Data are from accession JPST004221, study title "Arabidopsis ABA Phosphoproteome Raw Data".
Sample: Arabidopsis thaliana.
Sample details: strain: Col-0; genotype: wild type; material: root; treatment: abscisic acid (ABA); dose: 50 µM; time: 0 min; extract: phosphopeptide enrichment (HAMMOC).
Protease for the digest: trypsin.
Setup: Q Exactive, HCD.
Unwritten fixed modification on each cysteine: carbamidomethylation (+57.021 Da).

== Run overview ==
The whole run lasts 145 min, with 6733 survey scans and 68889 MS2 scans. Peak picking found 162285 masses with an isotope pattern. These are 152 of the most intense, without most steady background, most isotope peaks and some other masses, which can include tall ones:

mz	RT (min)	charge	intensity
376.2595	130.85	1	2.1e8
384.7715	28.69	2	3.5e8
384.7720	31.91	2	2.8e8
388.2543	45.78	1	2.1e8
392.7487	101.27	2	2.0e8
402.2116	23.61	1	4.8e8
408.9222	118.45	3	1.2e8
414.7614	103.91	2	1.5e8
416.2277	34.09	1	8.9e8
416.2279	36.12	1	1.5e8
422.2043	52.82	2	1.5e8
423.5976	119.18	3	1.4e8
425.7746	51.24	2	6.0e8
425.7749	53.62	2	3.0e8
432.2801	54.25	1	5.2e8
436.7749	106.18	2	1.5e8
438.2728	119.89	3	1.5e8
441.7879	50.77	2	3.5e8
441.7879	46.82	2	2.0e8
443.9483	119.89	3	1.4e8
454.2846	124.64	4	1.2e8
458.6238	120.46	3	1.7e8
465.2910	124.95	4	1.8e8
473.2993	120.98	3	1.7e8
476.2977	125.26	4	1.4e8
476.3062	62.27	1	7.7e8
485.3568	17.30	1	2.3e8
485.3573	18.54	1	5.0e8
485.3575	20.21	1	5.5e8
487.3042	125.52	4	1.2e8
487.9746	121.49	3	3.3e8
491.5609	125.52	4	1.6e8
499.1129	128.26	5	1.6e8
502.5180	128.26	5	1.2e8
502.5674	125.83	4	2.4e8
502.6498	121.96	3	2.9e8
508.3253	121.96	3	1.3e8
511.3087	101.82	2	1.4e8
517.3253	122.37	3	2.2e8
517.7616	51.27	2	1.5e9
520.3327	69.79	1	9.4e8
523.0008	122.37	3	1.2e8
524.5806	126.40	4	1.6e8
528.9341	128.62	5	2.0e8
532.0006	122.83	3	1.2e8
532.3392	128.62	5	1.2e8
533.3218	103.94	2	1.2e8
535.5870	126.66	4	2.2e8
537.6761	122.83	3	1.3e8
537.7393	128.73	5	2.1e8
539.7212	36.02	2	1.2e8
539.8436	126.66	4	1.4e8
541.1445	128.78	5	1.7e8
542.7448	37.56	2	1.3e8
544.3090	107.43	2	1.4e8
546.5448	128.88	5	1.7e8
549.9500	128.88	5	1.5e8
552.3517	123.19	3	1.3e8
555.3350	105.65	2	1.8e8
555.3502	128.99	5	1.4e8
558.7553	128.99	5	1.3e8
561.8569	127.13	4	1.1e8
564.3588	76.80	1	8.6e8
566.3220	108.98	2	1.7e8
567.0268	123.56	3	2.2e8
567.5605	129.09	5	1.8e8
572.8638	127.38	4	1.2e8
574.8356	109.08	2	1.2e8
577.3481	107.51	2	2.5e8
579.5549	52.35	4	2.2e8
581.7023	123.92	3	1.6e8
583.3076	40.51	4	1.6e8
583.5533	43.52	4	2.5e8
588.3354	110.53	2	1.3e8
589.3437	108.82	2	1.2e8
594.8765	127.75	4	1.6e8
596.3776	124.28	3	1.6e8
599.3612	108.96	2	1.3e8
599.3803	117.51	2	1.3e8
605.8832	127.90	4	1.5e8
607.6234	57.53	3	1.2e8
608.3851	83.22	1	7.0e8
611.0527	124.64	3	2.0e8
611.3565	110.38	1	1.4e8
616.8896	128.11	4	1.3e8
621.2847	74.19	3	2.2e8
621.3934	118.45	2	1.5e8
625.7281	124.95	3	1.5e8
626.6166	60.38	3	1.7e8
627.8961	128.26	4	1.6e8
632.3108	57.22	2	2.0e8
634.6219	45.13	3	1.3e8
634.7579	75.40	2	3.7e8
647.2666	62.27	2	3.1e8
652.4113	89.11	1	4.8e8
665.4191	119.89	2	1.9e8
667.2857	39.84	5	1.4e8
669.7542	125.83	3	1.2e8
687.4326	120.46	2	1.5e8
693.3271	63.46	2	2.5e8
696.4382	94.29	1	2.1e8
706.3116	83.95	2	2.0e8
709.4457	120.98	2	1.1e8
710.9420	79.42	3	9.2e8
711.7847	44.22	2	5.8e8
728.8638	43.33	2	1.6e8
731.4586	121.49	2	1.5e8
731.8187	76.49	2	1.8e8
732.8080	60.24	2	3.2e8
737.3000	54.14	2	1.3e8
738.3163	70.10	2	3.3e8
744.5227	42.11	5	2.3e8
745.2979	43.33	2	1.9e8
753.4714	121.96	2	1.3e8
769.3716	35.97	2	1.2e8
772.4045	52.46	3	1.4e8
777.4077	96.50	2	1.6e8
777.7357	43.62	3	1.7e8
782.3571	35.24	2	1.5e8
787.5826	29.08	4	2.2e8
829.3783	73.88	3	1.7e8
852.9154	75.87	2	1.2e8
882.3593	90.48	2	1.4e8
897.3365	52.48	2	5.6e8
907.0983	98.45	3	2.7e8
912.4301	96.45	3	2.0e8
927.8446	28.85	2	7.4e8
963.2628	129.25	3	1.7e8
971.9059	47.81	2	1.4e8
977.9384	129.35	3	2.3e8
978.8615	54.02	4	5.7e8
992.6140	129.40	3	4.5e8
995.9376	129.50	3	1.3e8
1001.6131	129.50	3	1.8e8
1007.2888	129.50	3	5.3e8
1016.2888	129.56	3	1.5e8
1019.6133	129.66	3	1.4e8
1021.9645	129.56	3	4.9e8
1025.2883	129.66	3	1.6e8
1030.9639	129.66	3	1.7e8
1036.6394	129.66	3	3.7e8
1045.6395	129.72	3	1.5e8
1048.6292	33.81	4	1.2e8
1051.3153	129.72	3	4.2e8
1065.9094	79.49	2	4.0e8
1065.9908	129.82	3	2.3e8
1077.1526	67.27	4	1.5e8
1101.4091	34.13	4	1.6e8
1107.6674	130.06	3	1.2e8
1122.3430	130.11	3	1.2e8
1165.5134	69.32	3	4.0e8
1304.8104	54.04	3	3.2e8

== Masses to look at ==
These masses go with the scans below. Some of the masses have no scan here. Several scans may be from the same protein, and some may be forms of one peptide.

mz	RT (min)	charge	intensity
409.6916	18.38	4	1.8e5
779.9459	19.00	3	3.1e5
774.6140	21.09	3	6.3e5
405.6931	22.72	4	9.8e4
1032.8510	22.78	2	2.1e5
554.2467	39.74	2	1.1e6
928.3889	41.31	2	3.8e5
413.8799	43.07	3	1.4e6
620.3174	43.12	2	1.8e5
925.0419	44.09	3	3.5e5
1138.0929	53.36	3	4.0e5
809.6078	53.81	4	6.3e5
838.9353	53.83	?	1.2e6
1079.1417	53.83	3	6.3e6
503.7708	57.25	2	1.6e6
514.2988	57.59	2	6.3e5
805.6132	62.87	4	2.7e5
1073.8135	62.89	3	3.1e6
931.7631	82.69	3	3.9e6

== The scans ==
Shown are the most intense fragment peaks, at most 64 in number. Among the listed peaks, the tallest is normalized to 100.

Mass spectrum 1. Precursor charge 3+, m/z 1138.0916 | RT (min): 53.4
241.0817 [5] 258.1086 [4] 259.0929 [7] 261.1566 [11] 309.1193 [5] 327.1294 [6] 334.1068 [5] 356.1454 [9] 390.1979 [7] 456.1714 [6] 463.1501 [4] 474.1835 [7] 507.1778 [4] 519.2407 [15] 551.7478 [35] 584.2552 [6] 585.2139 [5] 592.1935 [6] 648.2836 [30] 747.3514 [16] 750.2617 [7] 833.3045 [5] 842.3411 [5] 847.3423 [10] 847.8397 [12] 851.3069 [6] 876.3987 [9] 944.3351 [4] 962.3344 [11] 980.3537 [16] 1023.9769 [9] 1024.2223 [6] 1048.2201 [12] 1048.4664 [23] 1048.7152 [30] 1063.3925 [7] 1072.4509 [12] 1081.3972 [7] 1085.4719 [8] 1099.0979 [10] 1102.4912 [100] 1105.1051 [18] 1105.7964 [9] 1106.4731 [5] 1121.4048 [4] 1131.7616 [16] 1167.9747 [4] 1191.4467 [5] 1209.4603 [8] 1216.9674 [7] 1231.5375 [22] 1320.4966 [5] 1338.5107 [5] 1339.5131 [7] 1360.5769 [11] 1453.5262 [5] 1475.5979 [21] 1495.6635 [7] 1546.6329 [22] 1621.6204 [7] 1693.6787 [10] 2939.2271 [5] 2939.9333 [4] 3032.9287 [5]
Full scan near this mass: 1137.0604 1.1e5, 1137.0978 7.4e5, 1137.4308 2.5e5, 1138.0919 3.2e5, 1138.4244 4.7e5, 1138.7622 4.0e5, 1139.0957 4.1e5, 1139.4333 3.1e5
Assignments:
- 241.08: internal-EE-18
- 258.11: internal-QE
- 259.09: internal-EE
- 261.16: y2
- 327.13: b3-18
- 334.11: internal-M[+15.9949]AD
- 356.15: internal-EEP
- 390.20: y3
- 456.17: b4-18
- 463.15: internal-M[+15.9949]ADE
- 474.18: b4
- 507.18: internal-EEM[+15.9949]T
- 519.24: y4
- 551.75: y9^2+
- 584.26: internal-PEEVE
- 585.21: b5-18
- 648.28: y5
- 747.35: y6
- 750.26: b6
- 833.30: b7-18
- 847.34: y14^2+
- 847.84: y14^2+ M+1
- 851.31: b7
- 876.40: y7
- 962.33: b8-18
- 980.35: b8
- 1063.39: b9-18
- 1081.40: b9
- 1085.47: y9-17
- 1102.49: y9
- 1167.97: y20-98^2+
- 1191.45: b10-18
- 1209.46: b10
- 1216.97: y20^2+
- 1231.54: y10
- 1320.50: b11-18
- 1338.51: b11
- 1339.51: b11 M+1
- 1360.58: y11
- 1453.53: b12
- 1475.60: y12
- 1546.63: y13
- 1621.62: b14-98
- 1693.68: y14
First choice: ESQEEM[+15.9949]TETQEDS[+79.9663]VM[+15.9949]ADEEPEEVEEENK
ID confidence: 0.99

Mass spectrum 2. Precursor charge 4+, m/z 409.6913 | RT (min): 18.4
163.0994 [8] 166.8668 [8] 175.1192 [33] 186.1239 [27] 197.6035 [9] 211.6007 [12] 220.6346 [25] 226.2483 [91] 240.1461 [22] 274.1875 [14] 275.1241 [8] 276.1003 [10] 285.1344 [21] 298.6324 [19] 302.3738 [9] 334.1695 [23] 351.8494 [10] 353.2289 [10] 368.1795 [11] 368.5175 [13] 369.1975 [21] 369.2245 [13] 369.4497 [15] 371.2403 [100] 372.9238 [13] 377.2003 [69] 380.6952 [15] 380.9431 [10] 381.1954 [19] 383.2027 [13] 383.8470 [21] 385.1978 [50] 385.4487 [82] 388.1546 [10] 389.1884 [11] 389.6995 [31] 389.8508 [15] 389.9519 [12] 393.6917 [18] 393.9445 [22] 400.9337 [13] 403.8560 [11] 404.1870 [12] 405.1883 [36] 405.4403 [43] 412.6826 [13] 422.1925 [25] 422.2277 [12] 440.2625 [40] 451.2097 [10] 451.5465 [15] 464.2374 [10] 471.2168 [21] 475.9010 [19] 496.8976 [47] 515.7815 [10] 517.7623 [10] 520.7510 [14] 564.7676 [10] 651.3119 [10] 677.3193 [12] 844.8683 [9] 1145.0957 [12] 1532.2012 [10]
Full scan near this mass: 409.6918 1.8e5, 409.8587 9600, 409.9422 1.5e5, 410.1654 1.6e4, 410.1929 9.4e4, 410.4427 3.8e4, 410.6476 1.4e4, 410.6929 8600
Assignments:
- 175.12: y1
- 186.12: y3^2+
- 211.60: b3^2+
- 220.63: y4-98^2+
- 274.19: y2
- 275.12: internal-HH
- 276.10: internal-M[+15.9949]Q
- 285.13: b2
- 298.63: b5^2+
- 353.23: y3-18
- 371.24: y3
- 372.92: y12^4+
- 385.20: prec-98^4+
- 385.45: prec-98^4+ M+1
- 389.19: y6-17^2+
- 393.69: prec-64^4+
- 393.94: prec-64^4+ M+1
- 404.19: b3-18
- 405.19: prec-18^4+
- 405.44: prec-18^4+ M+1
- 412.68: b7-18^2+
- 422.19: b3
- 422.23: y7-98^2+
- 440.26: y4-98
- 451.21: y11^3+
- 451.55: y11^3+ M+1
- 471.22: y7^2+
- 496.90: y12^3+
- 520.75: y8^2+
- 677.32: b6-18
First choice: FHHSSVM[+15.9949]QKS[+79.9663]PVR
ID confidence: 0.99

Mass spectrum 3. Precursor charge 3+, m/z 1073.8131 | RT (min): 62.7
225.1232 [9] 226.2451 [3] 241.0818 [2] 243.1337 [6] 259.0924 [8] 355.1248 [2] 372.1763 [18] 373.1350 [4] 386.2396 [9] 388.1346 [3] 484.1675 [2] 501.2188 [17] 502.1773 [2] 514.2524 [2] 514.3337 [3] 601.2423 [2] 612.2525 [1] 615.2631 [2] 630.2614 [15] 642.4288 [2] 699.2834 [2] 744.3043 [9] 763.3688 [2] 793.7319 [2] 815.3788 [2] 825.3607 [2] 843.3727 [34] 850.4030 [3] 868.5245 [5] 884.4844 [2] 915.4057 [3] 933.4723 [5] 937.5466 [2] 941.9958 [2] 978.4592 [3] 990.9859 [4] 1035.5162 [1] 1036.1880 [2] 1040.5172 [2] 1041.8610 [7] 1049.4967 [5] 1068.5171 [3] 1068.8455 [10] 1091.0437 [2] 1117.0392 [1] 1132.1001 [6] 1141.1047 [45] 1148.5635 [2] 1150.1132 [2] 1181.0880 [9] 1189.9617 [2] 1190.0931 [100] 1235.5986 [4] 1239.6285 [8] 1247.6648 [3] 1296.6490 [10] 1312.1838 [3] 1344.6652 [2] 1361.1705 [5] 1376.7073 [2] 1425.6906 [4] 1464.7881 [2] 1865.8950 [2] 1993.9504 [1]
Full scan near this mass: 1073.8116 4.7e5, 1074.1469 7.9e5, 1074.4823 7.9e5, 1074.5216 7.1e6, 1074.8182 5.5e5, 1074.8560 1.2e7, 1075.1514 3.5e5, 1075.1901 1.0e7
Assignments:
- 763.37: y7
- 850.40: y8
- 978.46: y9
- 1049.50: y10
- 1148.56: y11
- 1235.60: y12
First choice: WS[+79.9663]PTKPSPQSANQSMNYSVAQSGQSQTSR
ID confidence: 0.25
Competing matches: WSPTKPS[+79.9663]PQSANQSMNYSVAQSGQSQTSR (confidence 0.20); WSPTKPSPQSANQS[+79.9663]MNYSVAQSGQSQTSR (confidence 0.05); something else (confidence 0.50)
The site of the modification is ambiguous.

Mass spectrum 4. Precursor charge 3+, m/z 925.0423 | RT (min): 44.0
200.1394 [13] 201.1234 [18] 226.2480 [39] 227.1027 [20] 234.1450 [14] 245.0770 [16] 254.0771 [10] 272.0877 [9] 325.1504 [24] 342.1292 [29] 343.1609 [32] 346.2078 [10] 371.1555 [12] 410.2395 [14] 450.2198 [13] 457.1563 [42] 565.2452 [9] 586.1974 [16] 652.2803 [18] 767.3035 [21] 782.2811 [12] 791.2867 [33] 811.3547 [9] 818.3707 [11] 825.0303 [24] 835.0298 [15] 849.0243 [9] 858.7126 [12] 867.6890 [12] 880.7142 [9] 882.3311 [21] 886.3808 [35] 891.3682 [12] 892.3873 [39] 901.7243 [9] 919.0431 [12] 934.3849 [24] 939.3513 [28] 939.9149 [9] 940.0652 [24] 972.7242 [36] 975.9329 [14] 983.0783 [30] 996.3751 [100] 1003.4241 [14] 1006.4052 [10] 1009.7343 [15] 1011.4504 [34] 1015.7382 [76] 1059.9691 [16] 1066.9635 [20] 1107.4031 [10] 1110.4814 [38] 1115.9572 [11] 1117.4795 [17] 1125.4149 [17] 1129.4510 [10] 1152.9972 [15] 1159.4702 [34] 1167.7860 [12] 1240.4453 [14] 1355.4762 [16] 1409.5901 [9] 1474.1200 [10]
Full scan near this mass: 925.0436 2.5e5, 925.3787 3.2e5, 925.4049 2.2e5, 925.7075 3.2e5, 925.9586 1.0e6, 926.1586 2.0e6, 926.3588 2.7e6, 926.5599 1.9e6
Assignments:
- 272.09: b3-98
- 371.16: b4-98
- 892.39: prec-98^3+
- 919.04: prec-18^3+
- 1003.42: y17^2+
- 1059.97: y18^2+
- 1117.48: y19^2+
- 1153.00: y20^2+
First choice: DS[+79.9663]SVADIEEGREDHEDM[+15.9949]GVTETQK
ID confidence: 0.30
Competing matches: DSS[+79.9663]VADIEEGREDHEDM[+15.9949]GVTETQK (confidence 0.30); something else (confidence 0.40)
The site of the modification is ambiguous.

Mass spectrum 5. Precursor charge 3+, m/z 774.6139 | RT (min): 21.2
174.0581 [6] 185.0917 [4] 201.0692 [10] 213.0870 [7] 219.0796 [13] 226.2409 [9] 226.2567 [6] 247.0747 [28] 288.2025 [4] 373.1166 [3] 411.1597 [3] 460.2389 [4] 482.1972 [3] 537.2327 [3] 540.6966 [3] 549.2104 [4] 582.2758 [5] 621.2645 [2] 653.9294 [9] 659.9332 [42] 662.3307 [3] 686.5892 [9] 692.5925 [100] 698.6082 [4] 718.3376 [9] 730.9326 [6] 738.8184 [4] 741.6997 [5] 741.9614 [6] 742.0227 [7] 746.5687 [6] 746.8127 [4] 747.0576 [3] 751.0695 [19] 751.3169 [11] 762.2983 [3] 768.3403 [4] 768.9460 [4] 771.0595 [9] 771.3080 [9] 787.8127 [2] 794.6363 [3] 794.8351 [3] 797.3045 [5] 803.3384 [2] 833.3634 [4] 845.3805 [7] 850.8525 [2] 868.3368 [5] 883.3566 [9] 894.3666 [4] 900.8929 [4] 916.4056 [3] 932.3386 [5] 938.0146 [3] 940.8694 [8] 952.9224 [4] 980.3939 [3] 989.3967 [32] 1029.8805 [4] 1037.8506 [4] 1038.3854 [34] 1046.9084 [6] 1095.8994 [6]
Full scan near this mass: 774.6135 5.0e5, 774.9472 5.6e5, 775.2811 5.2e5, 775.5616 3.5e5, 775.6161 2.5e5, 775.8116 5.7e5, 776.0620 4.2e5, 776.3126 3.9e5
Assignments:
- 219.08: a2
- 247.07: b2
- 373.12: internal-PDC
- 460.24: y7^2+
- 582.28: y9^2+
- 662.33: y5
- 692.59: y16^3+
- 730.93: y17^3+
- 738.82: y12-98^2+
- 741.96: prec-98^3+
- 768.95: prec-17^3+
- 787.81: y12^2+
- 803.34: y13-98^2+
- 883.36: y14-98^2+
- 932.34: y14^2+
- 940.87: y15-98^2+
- 989.40: y16-98^2+
- 1029.88: y16-17^2+
- 1038.39: y16^2+
- 1046.91: y17-98^2+
- 1095.90: y17^2+
First choice: MDPDCES[+79.9663]EDEDEKEEKEK
ID confidence: 0.99

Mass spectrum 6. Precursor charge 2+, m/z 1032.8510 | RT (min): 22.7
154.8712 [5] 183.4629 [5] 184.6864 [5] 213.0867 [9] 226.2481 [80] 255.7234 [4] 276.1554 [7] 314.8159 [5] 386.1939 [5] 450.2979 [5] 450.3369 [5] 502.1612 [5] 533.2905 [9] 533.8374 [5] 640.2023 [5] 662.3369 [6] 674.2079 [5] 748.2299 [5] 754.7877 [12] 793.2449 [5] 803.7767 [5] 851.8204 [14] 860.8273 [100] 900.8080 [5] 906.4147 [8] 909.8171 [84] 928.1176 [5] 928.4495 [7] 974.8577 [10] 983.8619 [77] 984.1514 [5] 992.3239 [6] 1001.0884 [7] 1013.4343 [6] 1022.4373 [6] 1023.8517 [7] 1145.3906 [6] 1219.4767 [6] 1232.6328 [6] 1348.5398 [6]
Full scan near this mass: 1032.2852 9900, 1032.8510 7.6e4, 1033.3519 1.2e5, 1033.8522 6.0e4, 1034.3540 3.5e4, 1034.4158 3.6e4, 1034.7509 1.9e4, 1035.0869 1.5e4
Assignments:
- 213.09: internal-DP
- 276.16: y2
- 502.16: internal-PDCE
- 533.29: y4
- 662.34: y5
- 748.23: b6
- 754.79: y12-98^2+
- 803.78: y12^2+
- 860.83: y14-98^2+
- 900.81: y14-18^2+
- 906.41: y7
- 909.82: y14^2+
- 983.86: prec-98^2+
- 1023.85: prec-18^2+
- 1348.54: y11-98
First choice: MDPDCES[+79.9663]EDEDEKEEK
ID confidence: 0.99

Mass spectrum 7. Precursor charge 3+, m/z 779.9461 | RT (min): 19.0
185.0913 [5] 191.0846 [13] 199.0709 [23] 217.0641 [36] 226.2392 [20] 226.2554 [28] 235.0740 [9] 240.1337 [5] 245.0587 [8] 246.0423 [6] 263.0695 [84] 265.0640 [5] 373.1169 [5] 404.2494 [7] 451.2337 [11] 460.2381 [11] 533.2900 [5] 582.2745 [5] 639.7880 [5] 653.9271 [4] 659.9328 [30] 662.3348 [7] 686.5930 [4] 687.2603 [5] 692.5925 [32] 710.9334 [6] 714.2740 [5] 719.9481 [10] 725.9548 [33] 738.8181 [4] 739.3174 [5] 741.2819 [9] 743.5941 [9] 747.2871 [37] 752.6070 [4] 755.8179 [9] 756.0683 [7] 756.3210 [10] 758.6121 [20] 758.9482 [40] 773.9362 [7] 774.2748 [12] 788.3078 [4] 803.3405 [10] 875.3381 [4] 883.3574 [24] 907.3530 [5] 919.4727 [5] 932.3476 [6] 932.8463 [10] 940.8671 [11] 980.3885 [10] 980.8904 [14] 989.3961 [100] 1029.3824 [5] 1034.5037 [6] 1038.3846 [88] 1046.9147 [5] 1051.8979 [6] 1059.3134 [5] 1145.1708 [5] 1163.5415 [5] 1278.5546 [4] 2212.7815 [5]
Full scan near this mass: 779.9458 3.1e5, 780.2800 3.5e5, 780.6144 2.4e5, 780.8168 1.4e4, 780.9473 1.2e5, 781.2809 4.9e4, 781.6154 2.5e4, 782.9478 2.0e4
Compared with scan 5, the neutral mass is about 16.00 Da heavier. Shared peaks include that scan's y5, y7^2+, y9^2+, y14^2+, y16^2+ and y16^3+. Shifted by that mass: scan 5's b2 to 263.07.
Assignments:
- 199.07: b2-64
- 235.07: a2
- 245.06: b2-18
- 263.07: b2
- 373.12: internal-PDC
- 404.25: y3
- 451.23: y7-18^2+
- 460.24: y7^2+
- 533.29: y4
- 582.27: y9^2+
- 639.79: y10^2+
- 662.33: y5
- 692.59: y16^3+
- 738.82: y12-98^2+
- 739.32: y12-98^2+ M+1
- 747.29: prec-98^3+
- 758.61: prec-64^3+
- 758.95: prec-64^3+ M+1
- 773.94: prec-18^3+
- 774.27: prec-17^3+
- 803.34: y13-98^2+
- 883.36: y14-98^2+
- 919.47: y7
- 932.35: y14^2+
- 932.85: y14^2+ M+1
- 940.87: y15-98^2+
- 989.40: y16-98^2+
- 1029.38: y16-18^2+
- 1034.50: y8
- 1038.38: y16^2+
- 1046.91: y17-98^2+
- 1163.54: y9
First choice: M[+15.9949]DPDCES[+79.9663]EDEDEKEEKEK
ID confidence: 0.99

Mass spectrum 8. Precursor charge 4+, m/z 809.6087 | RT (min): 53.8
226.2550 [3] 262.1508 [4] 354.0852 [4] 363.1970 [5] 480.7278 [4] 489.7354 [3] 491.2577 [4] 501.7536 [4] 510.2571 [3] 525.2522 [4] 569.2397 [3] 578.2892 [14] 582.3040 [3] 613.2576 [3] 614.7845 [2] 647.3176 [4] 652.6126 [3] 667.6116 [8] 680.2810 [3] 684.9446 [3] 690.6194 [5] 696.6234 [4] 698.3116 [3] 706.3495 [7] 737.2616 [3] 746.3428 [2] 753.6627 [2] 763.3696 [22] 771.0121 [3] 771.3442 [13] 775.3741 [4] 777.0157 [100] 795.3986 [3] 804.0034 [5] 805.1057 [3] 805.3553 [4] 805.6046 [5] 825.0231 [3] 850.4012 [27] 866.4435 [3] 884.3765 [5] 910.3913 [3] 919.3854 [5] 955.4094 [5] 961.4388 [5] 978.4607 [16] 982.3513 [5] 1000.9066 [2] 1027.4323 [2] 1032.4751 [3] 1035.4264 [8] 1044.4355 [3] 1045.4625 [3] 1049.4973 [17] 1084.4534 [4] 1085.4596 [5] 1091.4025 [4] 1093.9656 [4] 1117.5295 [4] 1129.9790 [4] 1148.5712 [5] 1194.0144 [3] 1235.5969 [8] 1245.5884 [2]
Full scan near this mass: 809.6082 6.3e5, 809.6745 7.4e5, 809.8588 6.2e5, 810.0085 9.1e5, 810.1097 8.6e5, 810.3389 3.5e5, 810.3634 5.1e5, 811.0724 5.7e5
Assignments:
- 262.15: y2
- 354.09: b2
- 363.20: y3
- 480.73: y9-18^2+
- 489.74: y9^2+
- 491.26: y4
- 525.25: y10^2+
- 578.29: y5
- 582.30: b5-98
- 680.28: b5
- 706.35: y6
- 746.34: y7-17
- 763.37: y7
- 805.11: prec-18^4+
- 805.36: prec-17^4+
- 805.60: prec-17^4+ M+1
- 850.40: y8
- 919.39: b16^2+
- 978.46: y9
- 1000.91: b17^2+
- 1032.48: y10-17
- 1035.43: b18-18^2+
- 1044.44: b18^2+
- 1049.50: y10
- 1085.46: b19-17^2+
- 1093.97: b19^2+
- 1148.57: y11
- 1235.60: y12
First choice: WS[+79.9663]PTKPSPQSANQSM[+15.9949]NYSVAQSGQSQTSR
ID confidence: 0.90

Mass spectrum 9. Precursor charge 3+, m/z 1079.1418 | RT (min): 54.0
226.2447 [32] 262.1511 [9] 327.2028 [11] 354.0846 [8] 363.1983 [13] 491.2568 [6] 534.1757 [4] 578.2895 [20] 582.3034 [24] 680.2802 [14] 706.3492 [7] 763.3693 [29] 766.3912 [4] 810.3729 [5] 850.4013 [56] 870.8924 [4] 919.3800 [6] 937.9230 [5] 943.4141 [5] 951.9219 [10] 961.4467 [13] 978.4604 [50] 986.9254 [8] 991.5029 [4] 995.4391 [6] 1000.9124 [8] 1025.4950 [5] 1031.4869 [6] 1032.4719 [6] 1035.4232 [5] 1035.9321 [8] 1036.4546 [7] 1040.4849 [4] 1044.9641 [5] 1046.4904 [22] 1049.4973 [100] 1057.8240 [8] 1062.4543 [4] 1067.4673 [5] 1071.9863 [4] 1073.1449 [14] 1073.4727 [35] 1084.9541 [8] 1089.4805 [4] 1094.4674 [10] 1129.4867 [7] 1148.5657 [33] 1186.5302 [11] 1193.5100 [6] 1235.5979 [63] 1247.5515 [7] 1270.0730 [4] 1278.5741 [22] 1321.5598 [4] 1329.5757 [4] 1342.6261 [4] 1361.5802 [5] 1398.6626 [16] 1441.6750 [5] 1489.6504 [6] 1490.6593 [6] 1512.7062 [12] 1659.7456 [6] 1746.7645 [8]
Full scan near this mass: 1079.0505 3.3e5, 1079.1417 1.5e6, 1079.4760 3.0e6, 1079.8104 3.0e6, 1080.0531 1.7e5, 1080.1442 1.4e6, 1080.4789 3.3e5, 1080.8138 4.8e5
Same neutral mass as scan 8, in a different charge state and at about the same time. Shared peaks include that scan's y5, y6, y7, y8, y9, y10, y11 and y12.
Assignments:
- 262.15: y2
- 327.20: internal-PTK
- 354.08: b2
- 363.20: y3
- 491.26: y4
- 534.18: b4-18
- 578.29: y5
- 582.30: b5-98
- 680.28: b5
- 706.35: y6
- 763.37: y7
- 766.39: b7-98
- 850.40: y8
- 919.38: b16^2+
- 937.92: y17^2+
- 943.41: b8-18
- 951.92: b17-98^2+
- 961.45: y27^3+
- 978.46: y9
- 991.50: b9-98
- 995.44: b18-98^2+
- 1000.91: b17^2+
- 1031.49: y10-18
- 1032.47: y10-17
- 1035.42: b18-18^2+
- 1035.93: b18-18^2+ M+1
- 1046.49: prec-98^3+
- 1049.50: y10
- 1073.14: prec-18^3+
- 1073.47: prec-17^3+
- 1084.95: b19-18^2+
- 1089.48: b9
- 1129.49: b20^2+
- 1148.57: y11
- 1186.53: y22^2+
- 1193.51: b21^2+
- 1235.60: y12
- 1247.55: b11
- 1278.57: y24^2+
- 1329.58: b24^2+
- 1342.63: y25^2+
- 1361.58: b12
- 1398.66: y13
- 1441.68: y27^2+
- 1489.65: b13
- 1490.66: b13 M+1
- 1512.71: y14
- 1659.75: y15
- 1746.76: y16
First choice: WS[+79.9663]PTKPSPQSANQSM[+15.9949]NYSVAQSGQSQTSR
ID confidence: 0.99

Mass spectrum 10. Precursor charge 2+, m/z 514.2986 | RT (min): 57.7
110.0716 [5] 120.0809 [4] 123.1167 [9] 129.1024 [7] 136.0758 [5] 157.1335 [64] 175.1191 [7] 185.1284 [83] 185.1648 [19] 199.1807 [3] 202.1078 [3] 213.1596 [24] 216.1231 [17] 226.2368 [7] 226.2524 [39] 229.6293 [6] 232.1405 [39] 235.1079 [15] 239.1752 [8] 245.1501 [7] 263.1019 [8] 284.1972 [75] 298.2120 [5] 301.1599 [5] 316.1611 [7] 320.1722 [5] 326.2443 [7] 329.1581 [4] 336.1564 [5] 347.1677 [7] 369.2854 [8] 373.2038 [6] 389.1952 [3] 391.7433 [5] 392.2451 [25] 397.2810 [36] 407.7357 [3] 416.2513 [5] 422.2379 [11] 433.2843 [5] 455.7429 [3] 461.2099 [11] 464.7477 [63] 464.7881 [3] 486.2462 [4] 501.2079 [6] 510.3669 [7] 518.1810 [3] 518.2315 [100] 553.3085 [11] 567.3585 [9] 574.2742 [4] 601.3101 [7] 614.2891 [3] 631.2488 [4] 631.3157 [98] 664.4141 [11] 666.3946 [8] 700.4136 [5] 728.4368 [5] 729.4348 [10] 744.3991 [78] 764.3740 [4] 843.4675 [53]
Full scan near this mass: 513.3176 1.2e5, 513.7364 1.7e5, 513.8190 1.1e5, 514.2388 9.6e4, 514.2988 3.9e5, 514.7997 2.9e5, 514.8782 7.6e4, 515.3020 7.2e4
Assignments:
- 157.13: a2
- 175.12: y1
- 185.13: b2
- 185.16: internal-IV-28
- 213.16: internal-IV
- 232.14: y2
- 284.20: b3
- 316.16: y6^2+
- 326.24: internal-IVL
- 329.16: y3-18
- 347.17: y3
- 369.29: a4
- 397.28: b4
- 422.24: y8^2+
- 461.21: y4
- 501.21: y5-17
- 510.37: b5
- 518.23: y5
- 614.29: y6-17
- 631.32: y6
- 744.40: y7
- 843.47: y8
First choice: AIVLIGNN[+0.9840]GR
ID confidence: 0.99

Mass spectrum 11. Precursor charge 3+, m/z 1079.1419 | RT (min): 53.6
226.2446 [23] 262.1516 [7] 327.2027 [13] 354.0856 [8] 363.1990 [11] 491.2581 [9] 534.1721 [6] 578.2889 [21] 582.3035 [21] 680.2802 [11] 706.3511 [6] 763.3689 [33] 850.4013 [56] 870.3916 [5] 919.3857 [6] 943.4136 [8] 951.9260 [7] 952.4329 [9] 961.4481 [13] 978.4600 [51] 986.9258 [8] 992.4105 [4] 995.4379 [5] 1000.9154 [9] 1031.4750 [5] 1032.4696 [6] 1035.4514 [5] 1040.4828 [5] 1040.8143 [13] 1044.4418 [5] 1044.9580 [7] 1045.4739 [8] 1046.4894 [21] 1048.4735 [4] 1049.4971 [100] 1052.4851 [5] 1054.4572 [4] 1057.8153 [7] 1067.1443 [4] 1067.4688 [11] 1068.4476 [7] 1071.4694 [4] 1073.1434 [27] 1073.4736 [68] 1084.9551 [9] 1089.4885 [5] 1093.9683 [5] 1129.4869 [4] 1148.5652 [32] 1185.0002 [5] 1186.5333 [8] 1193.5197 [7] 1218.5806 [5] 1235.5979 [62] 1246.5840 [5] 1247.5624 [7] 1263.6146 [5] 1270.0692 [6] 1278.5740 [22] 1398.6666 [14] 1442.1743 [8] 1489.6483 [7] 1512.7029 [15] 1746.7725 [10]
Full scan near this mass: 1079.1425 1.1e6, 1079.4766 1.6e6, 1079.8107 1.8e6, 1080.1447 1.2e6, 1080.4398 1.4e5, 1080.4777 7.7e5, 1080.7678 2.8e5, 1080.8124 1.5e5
Same precursor as scan 9 and at about the same time. Shared peaks include that scan's y11, y12, y13, y14, y16, y22^2+, y24^2+ and y27^3+.
Assignments:
- 262.15: y2
- 327.20: internal-PTK
- 354.09: b2
- 363.20: y3
- 491.26: y4
- 534.17: b4-18
- 578.29: y5
- 582.30: b5-98
- 680.28: b5
- 706.35: y6
- 763.37: y7
- 850.40: y8
- 870.39: b16-98^2+
- 919.39: b16^2+
- 943.41: b8-18
- 951.93: b17-98^2+
- 952.43: b17-98^2+ M+1
- 961.45: y27^3+
- 978.46: y9
- 992.41: b17-17^2+
- 995.44: b18-98^2+
- 1000.92: b17^2+
- 1032.47: y10-17
- 1044.44: b18^2+
- 1046.49: prec-98^3+
- 1049.50: y10
- 1057.82: prec-64^3+
- 1071.47: b9-18
- 1073.14: prec-18^3+
- 1073.47: prec-17^3+
- 1084.96: b19-18^2+
- 1089.49: b9
- 1093.97: b19^2+
- 1129.49: b20^2+
- 1148.57: y11
- 1185.00: b21-17^2+
- 1186.53: y22^2+
- 1193.52: b21^2+
- 1218.58: y12-17
- 1235.60: y12
- 1263.61: b12-98
- 1270.07: y24-17^2+
- 1278.57: y24^2+
- 1398.67: y13
- 1489.65: b13
- 1512.70: y14
- 1746.77: y16
First choice: WS[+79.9663]PTKPSPQSANQSM[+15.9949]NYSVAQSGQSQTSR
ID confidence: 0.98

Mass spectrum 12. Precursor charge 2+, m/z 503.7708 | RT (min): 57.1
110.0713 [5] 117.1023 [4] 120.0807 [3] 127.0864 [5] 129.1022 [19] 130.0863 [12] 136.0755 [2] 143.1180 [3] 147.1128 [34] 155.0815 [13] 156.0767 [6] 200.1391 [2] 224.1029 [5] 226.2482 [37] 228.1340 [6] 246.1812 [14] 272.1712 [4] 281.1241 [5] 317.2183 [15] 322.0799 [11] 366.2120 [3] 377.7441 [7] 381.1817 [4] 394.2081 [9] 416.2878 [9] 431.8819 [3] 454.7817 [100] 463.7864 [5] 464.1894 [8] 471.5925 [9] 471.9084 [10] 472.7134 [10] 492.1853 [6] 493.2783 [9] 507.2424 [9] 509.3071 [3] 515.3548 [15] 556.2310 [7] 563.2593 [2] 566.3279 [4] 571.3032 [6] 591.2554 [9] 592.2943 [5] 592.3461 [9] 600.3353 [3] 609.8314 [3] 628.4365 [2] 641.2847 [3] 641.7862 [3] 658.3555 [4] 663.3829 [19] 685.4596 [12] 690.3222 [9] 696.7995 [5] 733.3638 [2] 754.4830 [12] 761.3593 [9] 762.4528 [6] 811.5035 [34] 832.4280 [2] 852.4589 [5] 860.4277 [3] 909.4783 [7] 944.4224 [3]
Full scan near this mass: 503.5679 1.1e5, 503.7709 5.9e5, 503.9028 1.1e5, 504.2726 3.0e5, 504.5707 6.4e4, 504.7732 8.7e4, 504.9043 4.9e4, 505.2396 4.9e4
Assignments:
- 127.09: a2
- 129.10: y1-18
- 130.09: y1-17
- 147.11: y1
- 155.08: b2
- 224.10: b3-98
- 246.18: y2
- 281.12: b4-98
- 317.22: y3
- 322.08: b3
- 377.74: y8-98^2+
- 394.21: b5-98
- 416.29: y4
- 454.78: prec-98^2+
- 464.19: a5
- 492.19: b5
- 493.28: b6-98
- 515.35: y5
- 563.26: a6
- 591.26: b6
- 592.35: b7-98
- 628.44: y6
- 663.38: b8-98
- 685.46: y7
- 690.32: b7
- 733.36: a8
- 754.48: y8-98
- 761.36: b8
- 762.45: b9-98
- 811.50: y9-98
- 832.43: a9
- 852.46: y8
- 860.43: b9
- 909.48: y9
First choice: PGS[+79.9663]GIVVAVK
ID confidence: 0.99

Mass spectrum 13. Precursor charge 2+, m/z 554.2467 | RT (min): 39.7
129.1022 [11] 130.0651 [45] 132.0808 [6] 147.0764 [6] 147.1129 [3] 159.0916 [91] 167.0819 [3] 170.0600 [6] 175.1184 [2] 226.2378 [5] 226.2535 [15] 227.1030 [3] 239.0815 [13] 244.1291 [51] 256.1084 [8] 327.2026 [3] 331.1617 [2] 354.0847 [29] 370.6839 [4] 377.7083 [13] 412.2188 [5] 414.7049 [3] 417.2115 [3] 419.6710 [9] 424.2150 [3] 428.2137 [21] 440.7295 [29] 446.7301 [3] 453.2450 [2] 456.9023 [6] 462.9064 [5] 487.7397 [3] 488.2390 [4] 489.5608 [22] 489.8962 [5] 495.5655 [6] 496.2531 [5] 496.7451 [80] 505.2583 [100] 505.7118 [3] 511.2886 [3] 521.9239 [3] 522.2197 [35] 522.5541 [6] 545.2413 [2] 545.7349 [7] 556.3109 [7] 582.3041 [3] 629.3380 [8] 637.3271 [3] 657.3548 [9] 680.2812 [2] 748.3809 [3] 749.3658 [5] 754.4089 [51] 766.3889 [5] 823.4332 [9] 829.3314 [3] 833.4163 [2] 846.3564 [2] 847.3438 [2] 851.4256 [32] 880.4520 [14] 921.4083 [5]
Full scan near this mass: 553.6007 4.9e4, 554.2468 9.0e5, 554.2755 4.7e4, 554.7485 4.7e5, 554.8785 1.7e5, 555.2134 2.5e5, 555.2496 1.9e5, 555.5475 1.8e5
Relative to scan 9, the neutral mass is about 2127.92 Da lighter. Shared peaks include scan 9's b2 and b5. Moved by the same mass, divided by the ion's charge: scan 9's y27^2+ to 377.71 (y7^2+ here).
Assignments:
- 147.08: y1
- 159.09: imm. W
- 227.10: y2-17
- 244.13: y2
- 256.11: b2-98
- 327.20: internal-PTK
- 331.16: y3
- 354.08: b2
- 377.71: y7^2+
- 412.22: y8-98^2+
- 428.21: y4
- 505.26: prec-98^2+
- 511.29: internal-PTKPS
- 545.24: prec-18^2+
- 545.73: prec-17^2+
- 556.31: y5
- 582.30: b5-98
- 657.35: y6
- 680.28: b5
- 754.41: y7
- 766.39: b7-98
- 823.43: y8-98
- 846.36: b7-18
- 847.34: b7-17
- 921.41: y8
First choice: WS[+79.9663]PTKPSPQ
ID confidence: 0.99

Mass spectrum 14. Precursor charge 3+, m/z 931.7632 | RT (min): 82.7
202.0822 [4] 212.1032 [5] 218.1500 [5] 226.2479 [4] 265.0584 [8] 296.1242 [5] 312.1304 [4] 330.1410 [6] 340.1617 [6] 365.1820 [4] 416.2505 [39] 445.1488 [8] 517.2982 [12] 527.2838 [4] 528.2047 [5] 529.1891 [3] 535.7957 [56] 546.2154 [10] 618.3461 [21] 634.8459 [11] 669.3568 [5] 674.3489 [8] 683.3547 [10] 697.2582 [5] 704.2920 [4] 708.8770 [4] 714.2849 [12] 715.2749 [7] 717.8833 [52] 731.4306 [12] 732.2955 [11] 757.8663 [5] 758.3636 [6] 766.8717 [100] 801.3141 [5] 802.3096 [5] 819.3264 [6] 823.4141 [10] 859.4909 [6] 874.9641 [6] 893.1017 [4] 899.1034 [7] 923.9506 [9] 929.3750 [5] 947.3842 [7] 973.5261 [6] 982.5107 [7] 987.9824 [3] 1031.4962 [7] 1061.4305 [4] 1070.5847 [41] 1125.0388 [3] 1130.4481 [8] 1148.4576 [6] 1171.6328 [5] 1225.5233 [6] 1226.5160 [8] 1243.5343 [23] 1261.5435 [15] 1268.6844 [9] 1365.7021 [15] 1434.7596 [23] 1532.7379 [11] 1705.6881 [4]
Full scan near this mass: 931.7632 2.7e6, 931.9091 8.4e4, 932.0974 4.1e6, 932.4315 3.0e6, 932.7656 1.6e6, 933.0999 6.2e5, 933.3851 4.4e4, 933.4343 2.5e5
Assignments:
- 202.08: b2
- 212.10: internal-PN
- 218.15: y2
- 265.06: internal-PS[+79.9663]
- 312.13: b3-18
- 330.14: b3
- 340.16: internal-PNQ
- 416.25: y4
- 517.30: y5
- 527.28: y10-17^2+
- 528.20: b5-18
- 529.19: b5-17
- 535.80: y10^2+
- 546.22: b5
- 618.35: y6
- 634.85: y12^2+
- 669.36: y13-98^2+
- 714.28: b6-18
- 715.27: b6-17
- 717.88: y14-98^2+
- 731.43: y7
- 732.30: b6
- 757.87: y14-18^2+
- 758.36: y14-17^2+
- 766.87: y14^2+
- 801.31: b7-18
- 819.33: b7
- 823.41: y15^2+
- 859.49: y8
- 874.96: y18-98^2+
- 899.10: prec-98^3+
- 923.95: y18^2+
- 929.38: b8-18
- 947.38: b8
- 973.53: y9
- 982.51: y20-98^2+
- 987.98: y19^2+
- 1031.50: y20^2+
- 1061.43: b10
- 1070.58: y10
- 1130.45: b11-18
- 1148.46: b11
- 1171.63: y11
- 1243.53: b12-18
- 1261.54: b12
- 1268.68: y12
- 1434.76: y14-98
- 1532.74: y14
- 1705.69: b16-18
First choice: NSQDTWSQGGSLPS[+79.9663]PTPNQITTPTAK
ID confidence: 0.99

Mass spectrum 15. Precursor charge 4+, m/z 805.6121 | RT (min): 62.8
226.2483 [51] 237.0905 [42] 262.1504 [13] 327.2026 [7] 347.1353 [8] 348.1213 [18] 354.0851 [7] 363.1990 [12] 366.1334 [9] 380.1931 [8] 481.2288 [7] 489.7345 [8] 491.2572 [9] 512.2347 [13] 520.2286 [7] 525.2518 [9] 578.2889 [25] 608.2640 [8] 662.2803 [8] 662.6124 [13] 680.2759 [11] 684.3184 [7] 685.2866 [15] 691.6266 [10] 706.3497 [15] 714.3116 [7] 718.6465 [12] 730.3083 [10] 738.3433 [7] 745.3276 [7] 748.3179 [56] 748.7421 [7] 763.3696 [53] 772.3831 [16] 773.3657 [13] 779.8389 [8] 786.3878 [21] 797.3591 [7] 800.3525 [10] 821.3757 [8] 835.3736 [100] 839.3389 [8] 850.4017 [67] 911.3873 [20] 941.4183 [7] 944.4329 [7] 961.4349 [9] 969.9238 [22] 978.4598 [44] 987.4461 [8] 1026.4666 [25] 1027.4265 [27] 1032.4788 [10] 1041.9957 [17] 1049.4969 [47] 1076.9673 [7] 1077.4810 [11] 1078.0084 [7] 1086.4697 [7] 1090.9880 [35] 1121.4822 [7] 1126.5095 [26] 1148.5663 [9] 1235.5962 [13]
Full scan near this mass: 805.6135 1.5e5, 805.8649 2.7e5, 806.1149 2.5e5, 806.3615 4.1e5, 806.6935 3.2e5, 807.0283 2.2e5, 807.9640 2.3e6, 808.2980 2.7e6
Against scan 9, the neutral mass is about 15.98 Da lighter. The peaks in common include scan 9's y5, y6, y7, y8, y9, y10, y11 and y12. Shifted by that mass, divided by the ion's charge: that scan's b16^2+ to 911.39, b20^2+ to 1121.48.
Assignments:
- 262.15: y2
- 327.20: internal-PTK
- 354.09: b2
- 363.20: y3
- 489.73: y9^2+
- 491.26: y4
- 525.25: y10^2+
- 578.29: y5
- 680.28: b5
- 706.35: y6
- 745.33: b13^2+
- 763.37: y7
- 779.84: b14-18^2+
- 850.40: y8
- 911.39: b16^2+
- 978.46: y9
- 987.45: b18-98^2+
- 1027.43: b18-18^2+
- 1032.48: y10-17
- 1049.50: y10
- 1076.97: b19-18^2+
- 1121.48: b20^2+
- 1148.57: y11
- 1235.60: y12
First choice: WS[+79.9663]PTKPSPQSANQSMNYSVAQSGQSQTSR
ID confidence: 0.70
Competing matches: WSPTKPSPQS[+79.9663]ANQSMNYSVAQSGQSQTSR (confidence 0.15); WSPTKPS[+79.9663]PQSANQSMNYSVAQSGQSQTSR (confidence 0.10)
The site of the modification is ambiguous.

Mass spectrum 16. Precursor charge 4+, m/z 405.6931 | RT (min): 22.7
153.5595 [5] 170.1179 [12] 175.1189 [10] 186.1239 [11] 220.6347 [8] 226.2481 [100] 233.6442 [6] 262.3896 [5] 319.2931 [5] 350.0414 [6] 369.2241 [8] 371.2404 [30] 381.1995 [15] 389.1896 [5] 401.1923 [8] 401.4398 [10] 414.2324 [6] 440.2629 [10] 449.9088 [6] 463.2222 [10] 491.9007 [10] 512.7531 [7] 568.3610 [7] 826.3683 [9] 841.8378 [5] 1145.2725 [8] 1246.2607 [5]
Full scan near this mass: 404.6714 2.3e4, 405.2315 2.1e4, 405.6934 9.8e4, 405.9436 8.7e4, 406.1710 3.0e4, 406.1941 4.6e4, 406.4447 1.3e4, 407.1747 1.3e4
Relative to scan 2, the neutral mass is about 15.99 Da lighter. Shared peaks include that scan's y1, y3 and y3^2+. Shifted by that mass, divided by the ion's charge: that scan's y7^2+ to 463.22, y8^2+ to 512.75.
Assignments:
- 175.12: y1
- 186.12: y3^2+
- 220.63: y4-98^2+
- 371.24: y3
- 381.20: prec-98^4+
- 389.19: y6-17^2+
- 401.19: prec-18^4+
- 401.44: prec-17^4+
- 414.23: y7-98^2+
- 440.26: y4-98
- 463.22: y7^2+
- 512.75: y8^2+
- 568.36: y5-98
- 826.37: b7
First choice: FHHSSVMQKS[+79.9663]PVR
ID confidence: 0.99

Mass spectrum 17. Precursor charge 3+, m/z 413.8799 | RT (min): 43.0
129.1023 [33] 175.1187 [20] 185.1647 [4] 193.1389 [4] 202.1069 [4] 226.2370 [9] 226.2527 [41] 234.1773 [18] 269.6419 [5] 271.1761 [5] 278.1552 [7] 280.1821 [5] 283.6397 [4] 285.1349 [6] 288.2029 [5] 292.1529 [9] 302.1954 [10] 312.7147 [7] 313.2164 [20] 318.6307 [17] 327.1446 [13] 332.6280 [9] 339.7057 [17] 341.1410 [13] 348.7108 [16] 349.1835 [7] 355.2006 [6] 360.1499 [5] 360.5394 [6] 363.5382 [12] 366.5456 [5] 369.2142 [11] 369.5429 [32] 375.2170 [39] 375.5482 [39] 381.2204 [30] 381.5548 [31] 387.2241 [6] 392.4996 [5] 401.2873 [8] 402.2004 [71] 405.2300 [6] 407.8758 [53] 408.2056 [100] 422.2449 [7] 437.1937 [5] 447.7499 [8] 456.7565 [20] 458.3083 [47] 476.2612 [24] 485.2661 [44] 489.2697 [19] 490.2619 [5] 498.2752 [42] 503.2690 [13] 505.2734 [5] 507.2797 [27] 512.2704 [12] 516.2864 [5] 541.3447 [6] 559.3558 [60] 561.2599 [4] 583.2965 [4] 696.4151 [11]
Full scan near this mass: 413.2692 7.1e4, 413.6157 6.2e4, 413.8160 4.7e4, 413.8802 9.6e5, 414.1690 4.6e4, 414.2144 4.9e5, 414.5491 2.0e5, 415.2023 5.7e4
Assignments:
- 175.12: y1
- 271.18: y2-17
- 280.18: y5^2+
- 285.13: internal-FH
- 288.20: y2
- 292.15: b5-98^2+
- 332.63: b5-17^2+
- 339.71: y6-18^2+
- 341.14: b5^2+
- 348.71: y6^2+
- 381.22: prec-98^3+
- 381.55: prec-98^3+ M+1
- 401.29: y3
- 407.88: prec-18^3+
- 408.21: prec-17^3+
- 422.24: y7^2+
- 456.76: y8-98^2+
- 458.31: y4
- 507.28: y9-98^2+
- 541.34: y5-18
- 559.36: y5
- 583.30: b5-98
- 696.42: y6
First choice: KTS[+79.9663]FHTGLLR
ID confidence: 0.85
Competing matches: KT[+79.9663]SFHTGLLR (confidence 0.15)
The site of the modification is ambiguous.

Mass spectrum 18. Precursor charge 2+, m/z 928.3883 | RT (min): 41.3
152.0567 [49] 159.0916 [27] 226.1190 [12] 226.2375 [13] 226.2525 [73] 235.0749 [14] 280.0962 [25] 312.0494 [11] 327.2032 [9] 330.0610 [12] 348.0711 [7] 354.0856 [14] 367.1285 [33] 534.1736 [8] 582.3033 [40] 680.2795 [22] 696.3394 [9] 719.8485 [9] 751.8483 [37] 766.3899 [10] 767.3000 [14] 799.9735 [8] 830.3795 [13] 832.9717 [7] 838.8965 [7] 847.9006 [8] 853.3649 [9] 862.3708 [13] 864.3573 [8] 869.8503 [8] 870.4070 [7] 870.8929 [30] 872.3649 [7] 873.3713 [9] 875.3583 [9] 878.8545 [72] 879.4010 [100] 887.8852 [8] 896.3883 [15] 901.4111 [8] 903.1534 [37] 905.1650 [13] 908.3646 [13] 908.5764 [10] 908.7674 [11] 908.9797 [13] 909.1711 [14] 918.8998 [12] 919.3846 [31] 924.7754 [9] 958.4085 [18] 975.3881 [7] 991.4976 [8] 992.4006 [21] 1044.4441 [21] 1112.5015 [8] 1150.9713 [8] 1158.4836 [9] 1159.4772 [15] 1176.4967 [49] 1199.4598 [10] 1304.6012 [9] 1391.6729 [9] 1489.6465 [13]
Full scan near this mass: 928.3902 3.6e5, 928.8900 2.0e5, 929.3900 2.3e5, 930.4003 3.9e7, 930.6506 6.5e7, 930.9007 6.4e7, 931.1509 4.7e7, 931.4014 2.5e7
Compared with scan 9, this peptide measures about 1379.64 Da lighter. The peaks in common include scan 9's b2, b5 and b13. Shifted by that mass, divided by the ion's charge: scan 9's y15 to 280.10 (y2 here), y16 to 367.13 (y3 here), y27^2+ to 751.85 (y14^2+ here).
Assignments:
- 159.09: imm. W
- 226.12: internal-PQ
- 235.07: internal-SM[+15.9949]
- 280.10: y2
- 327.20: internal-PTK
- 354.09: b2
- 367.13: y3
- 534.17: b4-18
- 582.30: b5-98
- 680.28: b5
- 696.34: b13-98^2+
- 719.85: y14-64^2+
- 751.85: y14^2+
- 766.39: b7-98
- 767.30: y7
- 853.36: b15-18^2+
- 862.37: b15^2+
- 864.36: b7
- 879.40: prec-98^2+
- 896.39: prec-64^2+
- 919.38: prec-18^2+
- 975.39: y9-17
- 991.50: b9-98
- 992.40: y9
- 1112.50: y11-64
- 1158.48: b10-18
- 1159.48: b10-17
- 1176.50: b10
- 1304.60: y12
- 1391.67: b13-98
- 1489.65: b13
First choice: WS[+79.9663]PTKPSPQSANQSM[+15.9949]N
ID confidence: 0.99

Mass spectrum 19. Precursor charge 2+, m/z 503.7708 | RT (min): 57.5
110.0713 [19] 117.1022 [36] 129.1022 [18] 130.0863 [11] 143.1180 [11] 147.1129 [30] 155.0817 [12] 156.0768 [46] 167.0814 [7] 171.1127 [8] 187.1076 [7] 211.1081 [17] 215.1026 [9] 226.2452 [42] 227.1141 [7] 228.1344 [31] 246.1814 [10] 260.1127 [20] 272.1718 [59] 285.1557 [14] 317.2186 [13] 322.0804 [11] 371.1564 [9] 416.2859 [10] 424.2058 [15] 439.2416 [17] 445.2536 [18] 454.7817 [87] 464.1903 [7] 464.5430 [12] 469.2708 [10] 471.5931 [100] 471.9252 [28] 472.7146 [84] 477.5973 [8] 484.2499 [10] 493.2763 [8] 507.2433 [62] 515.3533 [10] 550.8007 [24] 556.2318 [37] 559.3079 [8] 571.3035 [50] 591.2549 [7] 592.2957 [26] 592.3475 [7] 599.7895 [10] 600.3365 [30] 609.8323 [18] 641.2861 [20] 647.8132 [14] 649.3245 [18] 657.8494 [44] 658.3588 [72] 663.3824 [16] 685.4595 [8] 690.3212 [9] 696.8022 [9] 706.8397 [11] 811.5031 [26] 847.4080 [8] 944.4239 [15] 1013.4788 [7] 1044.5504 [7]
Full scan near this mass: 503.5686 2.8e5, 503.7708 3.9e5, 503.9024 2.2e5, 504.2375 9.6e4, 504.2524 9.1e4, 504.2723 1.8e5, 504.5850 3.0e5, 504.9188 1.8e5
The same precursor as scan 12 and at about the same time. Shared peaks include that scan's b6, b7, y1, y2, y3, y4, y5 and y7.
Assignments:
- 129.10: y1-18
- 130.09: y1-17
- 147.11: y1
- 155.08: b2
- 246.18: y2
- 317.22: y3
- 322.08: b3
- 416.29: y4
- 454.78: prec-98^2+
- 493.28: b6-98
- 515.35: y5
- 591.25: b6
- 592.35: b7-98
- 663.38: b8-98
- 685.46: y7
- 690.32: b7
- 811.50: y9-98
First choice: PGS[+79.9663]GIVVAVK
ID confidence: 0.99

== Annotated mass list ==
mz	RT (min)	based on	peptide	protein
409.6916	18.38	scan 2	FHHSSVM[+15.9949]QKS[+79.9663]PVR	PBL2
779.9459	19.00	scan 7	M[+15.9949]DPDCES[+79.9663]EDEDEKEEKEK	NERD
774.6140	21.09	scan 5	MDPDCES[+79.9663]EDEDEKEEKEK	NERD
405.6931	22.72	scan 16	FHHSSVMQKS[+79.9663]PVR	PBL2
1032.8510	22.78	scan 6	MDPDCES[+79.9663]EDEDEKEEK	NERD
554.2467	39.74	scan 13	WS[+79.9663]PTKPSPQ	NERD
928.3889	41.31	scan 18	WS[+79.9663]PTKPSPQSANQSM[+15.9949]N	NERD
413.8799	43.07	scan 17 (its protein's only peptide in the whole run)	KTS[+79.9663]FHTGLLR (site uncertain)	NQR (rests on one peptide)
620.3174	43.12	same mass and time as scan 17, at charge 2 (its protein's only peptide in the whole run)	KTS[+79.9663]FHTGLLR (site uncertain)	NQR (rests on one peptide)
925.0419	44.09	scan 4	DS[+79.9663]SVADIEEGREDHEDM[+15.9949]GVTETQK (only a guess)	NERD, if the peptide is right
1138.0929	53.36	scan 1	ESQEEM[+15.9949]TETQEDS[+79.9663]VM[+15.9949]ADEEPEEVEEENK	NERD
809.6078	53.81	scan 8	WS[+79.9663]PTKPSPQSANQSM[+15.9949]NYSVAQSGQSQTSR	NERD
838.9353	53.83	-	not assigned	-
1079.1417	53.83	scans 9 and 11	WS[+79.9663]PTKPSPQSANQSM[+15.9949]NYSVAQSGQSQTSR	NERD
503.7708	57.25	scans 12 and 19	PGS[+79.9663]GIVVAVK	PBL2 (or a close relative)
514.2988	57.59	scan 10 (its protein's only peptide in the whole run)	AIVLIGNN[+0.9840]GR	AIM1 (rests on one peptide)
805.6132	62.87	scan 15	WS[+79.9663]PTKPSPQSANQSMNYSVAQSGQSQTSR (site uncertain)	NERD
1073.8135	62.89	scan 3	WS[+79.9663]PTKPSPQSANQSMNYSVAQSGQSQTSR (only a guess)	NERD, if the peptide is right
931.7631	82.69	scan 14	NSQDTWSQGGSLPS[+79.9663]PTPNQITTPTAK	NERD

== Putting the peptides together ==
- Scans 1, 5, 6, 7, 8, 9, 11, 13, 14, 15 and 18: 7 peptides of Zinc finger CCCH domain-containing protein 19 (NERD, Q9SIV5). These scans cover residues 548-575, 1150-1167, 1410-1435 and 1443-1471 of its 1773 residues. Scans 3 and 4 may belong here too.
- Scans 2, 12, 16 and 19: 2 peptides of Probable serine/threonine-protein kinase PBL2 (PBL2, O49839). These scans cover residues 115-124 and 387-399 of its 426 residues. 1 of the peptides could also come from a close relative.